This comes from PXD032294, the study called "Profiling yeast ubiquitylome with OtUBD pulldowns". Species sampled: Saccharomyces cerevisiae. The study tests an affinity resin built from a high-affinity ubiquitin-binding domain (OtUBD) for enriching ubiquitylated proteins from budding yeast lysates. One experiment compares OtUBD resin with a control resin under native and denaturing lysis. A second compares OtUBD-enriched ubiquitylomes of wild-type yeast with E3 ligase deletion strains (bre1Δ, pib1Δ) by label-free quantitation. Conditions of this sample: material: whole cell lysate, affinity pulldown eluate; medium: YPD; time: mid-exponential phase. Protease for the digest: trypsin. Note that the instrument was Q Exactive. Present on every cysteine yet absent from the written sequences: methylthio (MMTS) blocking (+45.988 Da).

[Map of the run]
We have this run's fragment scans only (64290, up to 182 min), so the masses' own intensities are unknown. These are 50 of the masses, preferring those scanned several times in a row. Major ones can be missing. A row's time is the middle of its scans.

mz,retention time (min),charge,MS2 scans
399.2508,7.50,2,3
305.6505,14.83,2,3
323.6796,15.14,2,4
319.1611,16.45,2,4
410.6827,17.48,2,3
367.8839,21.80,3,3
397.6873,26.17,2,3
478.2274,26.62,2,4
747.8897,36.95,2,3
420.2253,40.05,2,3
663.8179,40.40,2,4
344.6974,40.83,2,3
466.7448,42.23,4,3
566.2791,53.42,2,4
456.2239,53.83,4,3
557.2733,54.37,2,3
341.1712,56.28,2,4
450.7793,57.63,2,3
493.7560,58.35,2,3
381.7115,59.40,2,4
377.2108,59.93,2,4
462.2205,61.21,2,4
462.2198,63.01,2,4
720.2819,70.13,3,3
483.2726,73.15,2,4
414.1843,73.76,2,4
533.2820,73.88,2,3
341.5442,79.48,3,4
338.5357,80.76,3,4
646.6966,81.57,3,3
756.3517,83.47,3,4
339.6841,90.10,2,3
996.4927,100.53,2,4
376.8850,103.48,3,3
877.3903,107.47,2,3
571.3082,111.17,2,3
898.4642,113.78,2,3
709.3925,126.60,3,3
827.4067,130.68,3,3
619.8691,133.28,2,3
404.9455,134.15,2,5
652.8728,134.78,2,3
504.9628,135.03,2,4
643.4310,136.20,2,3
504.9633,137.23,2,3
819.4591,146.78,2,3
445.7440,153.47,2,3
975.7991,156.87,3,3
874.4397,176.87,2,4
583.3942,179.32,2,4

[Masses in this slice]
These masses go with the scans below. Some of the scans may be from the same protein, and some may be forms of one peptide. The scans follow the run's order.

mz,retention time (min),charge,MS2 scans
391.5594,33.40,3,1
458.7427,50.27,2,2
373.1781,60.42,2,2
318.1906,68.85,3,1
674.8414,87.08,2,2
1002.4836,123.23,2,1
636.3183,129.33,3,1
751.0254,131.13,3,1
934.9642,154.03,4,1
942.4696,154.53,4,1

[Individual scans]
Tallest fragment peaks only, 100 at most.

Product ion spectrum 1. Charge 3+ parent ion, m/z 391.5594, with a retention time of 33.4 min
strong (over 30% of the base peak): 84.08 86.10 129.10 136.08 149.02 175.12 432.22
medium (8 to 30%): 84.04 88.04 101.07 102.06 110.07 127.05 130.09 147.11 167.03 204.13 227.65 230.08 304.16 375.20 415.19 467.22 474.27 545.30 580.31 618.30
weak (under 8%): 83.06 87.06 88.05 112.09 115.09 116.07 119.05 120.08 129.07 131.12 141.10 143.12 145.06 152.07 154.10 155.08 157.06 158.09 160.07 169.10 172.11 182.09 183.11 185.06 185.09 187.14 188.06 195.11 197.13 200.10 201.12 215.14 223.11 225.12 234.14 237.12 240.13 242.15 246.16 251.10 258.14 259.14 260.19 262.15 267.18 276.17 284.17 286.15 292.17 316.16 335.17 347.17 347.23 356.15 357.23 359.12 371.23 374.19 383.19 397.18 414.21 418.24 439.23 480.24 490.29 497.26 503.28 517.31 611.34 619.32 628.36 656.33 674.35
Fragment assignments: 175.12 -> y1 | 304.16 -> y2 | 432.22 -> y3 | 545.30 -> y4 | 674.35 -> y5 | 129.10 -> b2^2 | 628.36 -> b5 | 371.23 -> b6^2 | 158.09 -> y1-NH3 | 414.21 -> y3-H2O | 415.19 -> y3-NH3 | 656.33 -> y5-H2O | 611.34 -> b5-NH3 | 84.04 -> imm(E-H2O) | 84.08 -> imm(K-NH3) | 86.10 -> imm(L/I) | 101.07 -> imm(Q) | 102.06 -> imm(E) | 112.09 -> imm(R-NH3)
Best candidate: KKELELQER
Posterior probability: 0.99

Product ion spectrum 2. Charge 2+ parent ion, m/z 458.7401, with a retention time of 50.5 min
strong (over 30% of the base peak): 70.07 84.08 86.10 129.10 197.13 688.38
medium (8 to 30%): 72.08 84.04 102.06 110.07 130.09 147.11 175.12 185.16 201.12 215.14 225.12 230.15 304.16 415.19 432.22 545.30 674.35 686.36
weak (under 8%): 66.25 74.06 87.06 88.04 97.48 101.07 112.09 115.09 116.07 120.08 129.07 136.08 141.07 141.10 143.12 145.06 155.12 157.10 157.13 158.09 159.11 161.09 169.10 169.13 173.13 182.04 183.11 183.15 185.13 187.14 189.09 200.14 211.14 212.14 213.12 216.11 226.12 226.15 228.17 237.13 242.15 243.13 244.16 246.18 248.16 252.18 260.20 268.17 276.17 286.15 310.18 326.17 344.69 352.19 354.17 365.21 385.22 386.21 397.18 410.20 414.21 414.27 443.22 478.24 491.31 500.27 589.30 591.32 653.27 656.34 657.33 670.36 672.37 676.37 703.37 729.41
Compared with scan 1, the neutral mass is about 256.19 Da lighter. Shared peaks include scan 1's y1, y2, y3, y4 and y5.
Fragment assignments: 175.12 -> y1 | 304.16 -> y2 | 432.22 -> y3 | 545.30 -> y4 | 674.35 -> y5 | 243.13 -> b2 | 158.09 -> y1-NH3 | 286.15 -> y2-H2O | 414.21 -> y3-H2O | 415.19 -> y3-NH3 | 656.34 -> y5-H2O | 225.12 -> b2-H2O | 354.17 -> b3-H2O | 102.06 -> a1 | 215.14 -> a2 | 84.04 -> imm(E-H2O) | 86.10 -> imm(L/I) | 101.07 -> imm(Q) | 112.09 -> imm(R-NH3)
Best candidate: ELELQER
Posterior probability: 0.60
Could also be: EIELQER (prob. 0.30)

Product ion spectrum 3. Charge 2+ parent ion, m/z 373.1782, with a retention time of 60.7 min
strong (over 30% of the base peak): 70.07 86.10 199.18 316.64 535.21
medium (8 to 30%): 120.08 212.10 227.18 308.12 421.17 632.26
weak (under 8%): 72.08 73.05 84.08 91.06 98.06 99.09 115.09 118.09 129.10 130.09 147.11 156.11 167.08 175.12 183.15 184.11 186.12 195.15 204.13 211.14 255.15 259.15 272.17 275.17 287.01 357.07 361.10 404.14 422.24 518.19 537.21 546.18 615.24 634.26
Fragment assignments: none made
Best candidate: unidentified

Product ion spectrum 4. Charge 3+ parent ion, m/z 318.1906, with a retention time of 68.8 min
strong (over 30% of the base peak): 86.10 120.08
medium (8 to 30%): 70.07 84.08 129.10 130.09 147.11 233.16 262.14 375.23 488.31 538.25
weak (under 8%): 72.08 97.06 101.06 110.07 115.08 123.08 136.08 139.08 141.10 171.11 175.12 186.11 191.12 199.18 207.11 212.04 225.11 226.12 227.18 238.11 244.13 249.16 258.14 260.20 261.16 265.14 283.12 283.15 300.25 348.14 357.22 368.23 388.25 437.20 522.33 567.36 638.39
Fragment assignments: 147.11 -> y1 | 260.20 -> y2 | 258.14 -> b2 | 262.14 -> b4^2 | 129.10 -> y1-H2O | 130.09 -> y1-NH3 | 72.08 -> imm(V) | 84.08 -> imm(K-NH3) | 86.10 -> imm(L/I) | 110.07 -> imm(H)
Best candidate: EKHQVALK
Posterior probability: 0.95

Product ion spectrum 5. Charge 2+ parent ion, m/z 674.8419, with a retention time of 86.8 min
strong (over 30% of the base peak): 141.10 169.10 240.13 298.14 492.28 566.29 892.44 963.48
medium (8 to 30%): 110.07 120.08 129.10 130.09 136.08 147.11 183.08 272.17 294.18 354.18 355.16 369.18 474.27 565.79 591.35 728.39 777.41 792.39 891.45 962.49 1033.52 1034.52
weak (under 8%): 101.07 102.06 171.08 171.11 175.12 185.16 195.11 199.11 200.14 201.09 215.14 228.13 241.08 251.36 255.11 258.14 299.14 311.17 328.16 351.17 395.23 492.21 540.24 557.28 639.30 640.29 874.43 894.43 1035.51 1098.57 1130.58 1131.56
Fragment assignments: none made
Best candidate: no peptide assigned

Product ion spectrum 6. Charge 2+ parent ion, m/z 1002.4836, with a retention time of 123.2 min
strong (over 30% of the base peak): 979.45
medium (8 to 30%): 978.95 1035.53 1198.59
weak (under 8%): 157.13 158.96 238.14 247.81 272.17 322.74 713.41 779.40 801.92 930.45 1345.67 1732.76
Fragment assignments: none made
Best candidate: unidentified

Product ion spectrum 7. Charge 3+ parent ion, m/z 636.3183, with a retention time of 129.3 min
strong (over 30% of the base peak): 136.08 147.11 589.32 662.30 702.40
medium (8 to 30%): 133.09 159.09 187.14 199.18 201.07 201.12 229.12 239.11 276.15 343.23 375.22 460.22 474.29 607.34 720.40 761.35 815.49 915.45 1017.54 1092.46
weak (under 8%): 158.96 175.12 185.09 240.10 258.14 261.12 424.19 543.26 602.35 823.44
Fragment assignments: 147.11 -> y1 | 276.15 -> y2 | 375.22 -> y3 | 474.29 -> y4 | 589.32 -> y5 | 702.40 -> y6 | 815.49 -> y7 | 1017.54 -> y9 | 239.11 -> b2 | 662.30 -> b5 | 761.35 -> b6 | 1092.46 -> b9 | 258.14 -> y2-H2O | 201.12 -> internal VE-CO | 229.12 -> internal VE | 261.12 -> internal PY | 424.19 -> internal PYY | 136.08 -> imm(Y)
Best candidate: THPYYVESDLLDVVEK
Posterior probability: 0.99

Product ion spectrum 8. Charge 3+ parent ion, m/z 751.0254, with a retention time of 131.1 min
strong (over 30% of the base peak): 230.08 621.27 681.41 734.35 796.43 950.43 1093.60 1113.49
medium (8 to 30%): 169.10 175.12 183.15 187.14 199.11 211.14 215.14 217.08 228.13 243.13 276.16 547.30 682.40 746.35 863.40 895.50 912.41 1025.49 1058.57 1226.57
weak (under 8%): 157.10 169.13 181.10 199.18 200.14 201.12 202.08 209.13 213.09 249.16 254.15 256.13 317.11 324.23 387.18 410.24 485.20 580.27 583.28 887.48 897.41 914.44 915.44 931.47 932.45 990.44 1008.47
Fragment assignments: 276.16 -> y2 | 621.27 -> y5 | 734.35 -> y6 | 863.40 -> y7 | 950.43 -> y8 | 1113.49 -> y9 | 1226.57 -> y10 | 230.08 -> b2 | 317.11 -> b3 | 485.20 -> b5 | 912.41 -> b9 | 1025.49 -> b10 | 387.18 -> y3-H2O | 580.27 -> b6-H2O | 1008.47 -> b10-NH3 | 202.08 -> a2 | 256.13 -> internal SPA | 410.24 -> internal PAIQ
Best candidate: NDSPAIQEGLLYSELSEEEK
Posterior probability: 0.99

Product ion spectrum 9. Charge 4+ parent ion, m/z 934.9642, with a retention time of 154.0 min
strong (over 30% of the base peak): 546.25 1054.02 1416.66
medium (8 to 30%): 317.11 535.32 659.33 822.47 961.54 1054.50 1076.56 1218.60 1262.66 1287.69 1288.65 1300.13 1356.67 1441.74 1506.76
Fragment assignments: 535.32 -> y4 | 961.54 -> y8 | 1076.56 -> y9 | 1262.66 -> y10 | 1054.02 -> y17^2 | 1218.60 -> y20^2 | 1300.13 -> y21^2 | 1356.67 -> y22^2 | 1441.74 -> y24^2 | 317.11 -> b3
Best candidate: NDSPAIQEGLLYSELSEEEKIQ[+0.9840]WDLANQPYKK
Posterior probability: 0.75
Could also be: NDSPAIQEGLLYSELSEEEKIQWDLAN[+0.9840]QPYKK (prob. 0.05)

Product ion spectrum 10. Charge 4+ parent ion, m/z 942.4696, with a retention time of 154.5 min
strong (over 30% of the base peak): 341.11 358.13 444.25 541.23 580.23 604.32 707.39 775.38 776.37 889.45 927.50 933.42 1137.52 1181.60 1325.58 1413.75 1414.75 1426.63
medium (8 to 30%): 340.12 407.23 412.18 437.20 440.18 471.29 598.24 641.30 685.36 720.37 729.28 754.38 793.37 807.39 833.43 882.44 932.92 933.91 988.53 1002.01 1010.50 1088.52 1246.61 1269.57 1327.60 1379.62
Fragment assignments: 407.23 -> y3 | 720.37 -> y6 | 641.30 -> b6 | 754.38 -> b7 | 882.44 -> b8 | 1181.60 -> b11 | 1002.01 -> b18^2
Best candidate: RNDSPAIQEGLLYSELSEEEKIQWDLANQPYK with an M+3 precursor
Posterior probability: 0.60

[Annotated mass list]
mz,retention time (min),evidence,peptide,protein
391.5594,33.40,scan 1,KKELELQER,SVL3
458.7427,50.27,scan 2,ELELQER (I or L uncertain),SVL3 (or a close relative)
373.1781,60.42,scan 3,unknown,-
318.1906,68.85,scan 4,EKHQVALK,SVL3
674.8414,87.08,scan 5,unknown,-
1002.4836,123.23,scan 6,unknown,-
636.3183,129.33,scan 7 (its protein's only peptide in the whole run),THPYYVESDLLDVVEK,TRM2 (rests on one peptide)
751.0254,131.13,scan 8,NDSPAIQEGLLYSELSEEEK,MMP1
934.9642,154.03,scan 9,NDSPAIQEGLLYSELSEEEKIQ[+0.9840]WDLANQPYKK (uncertain),"MMP1, if the peptide is right"
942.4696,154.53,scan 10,RNDSPAIQEGLLYSELSEEEKIQWDLANQPYK with an M+3 precursor (uncertain),"MMP1, if the peptide is right"

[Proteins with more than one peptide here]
- Scans 1, 2 and 4: 3 peptides of Styryl dye vacuolar localization protein 3 (SVL3, Q03088). These scans cover residues 406-413 and 517-525 of its 825 residues. 1 of the peptides could also come from a close relative.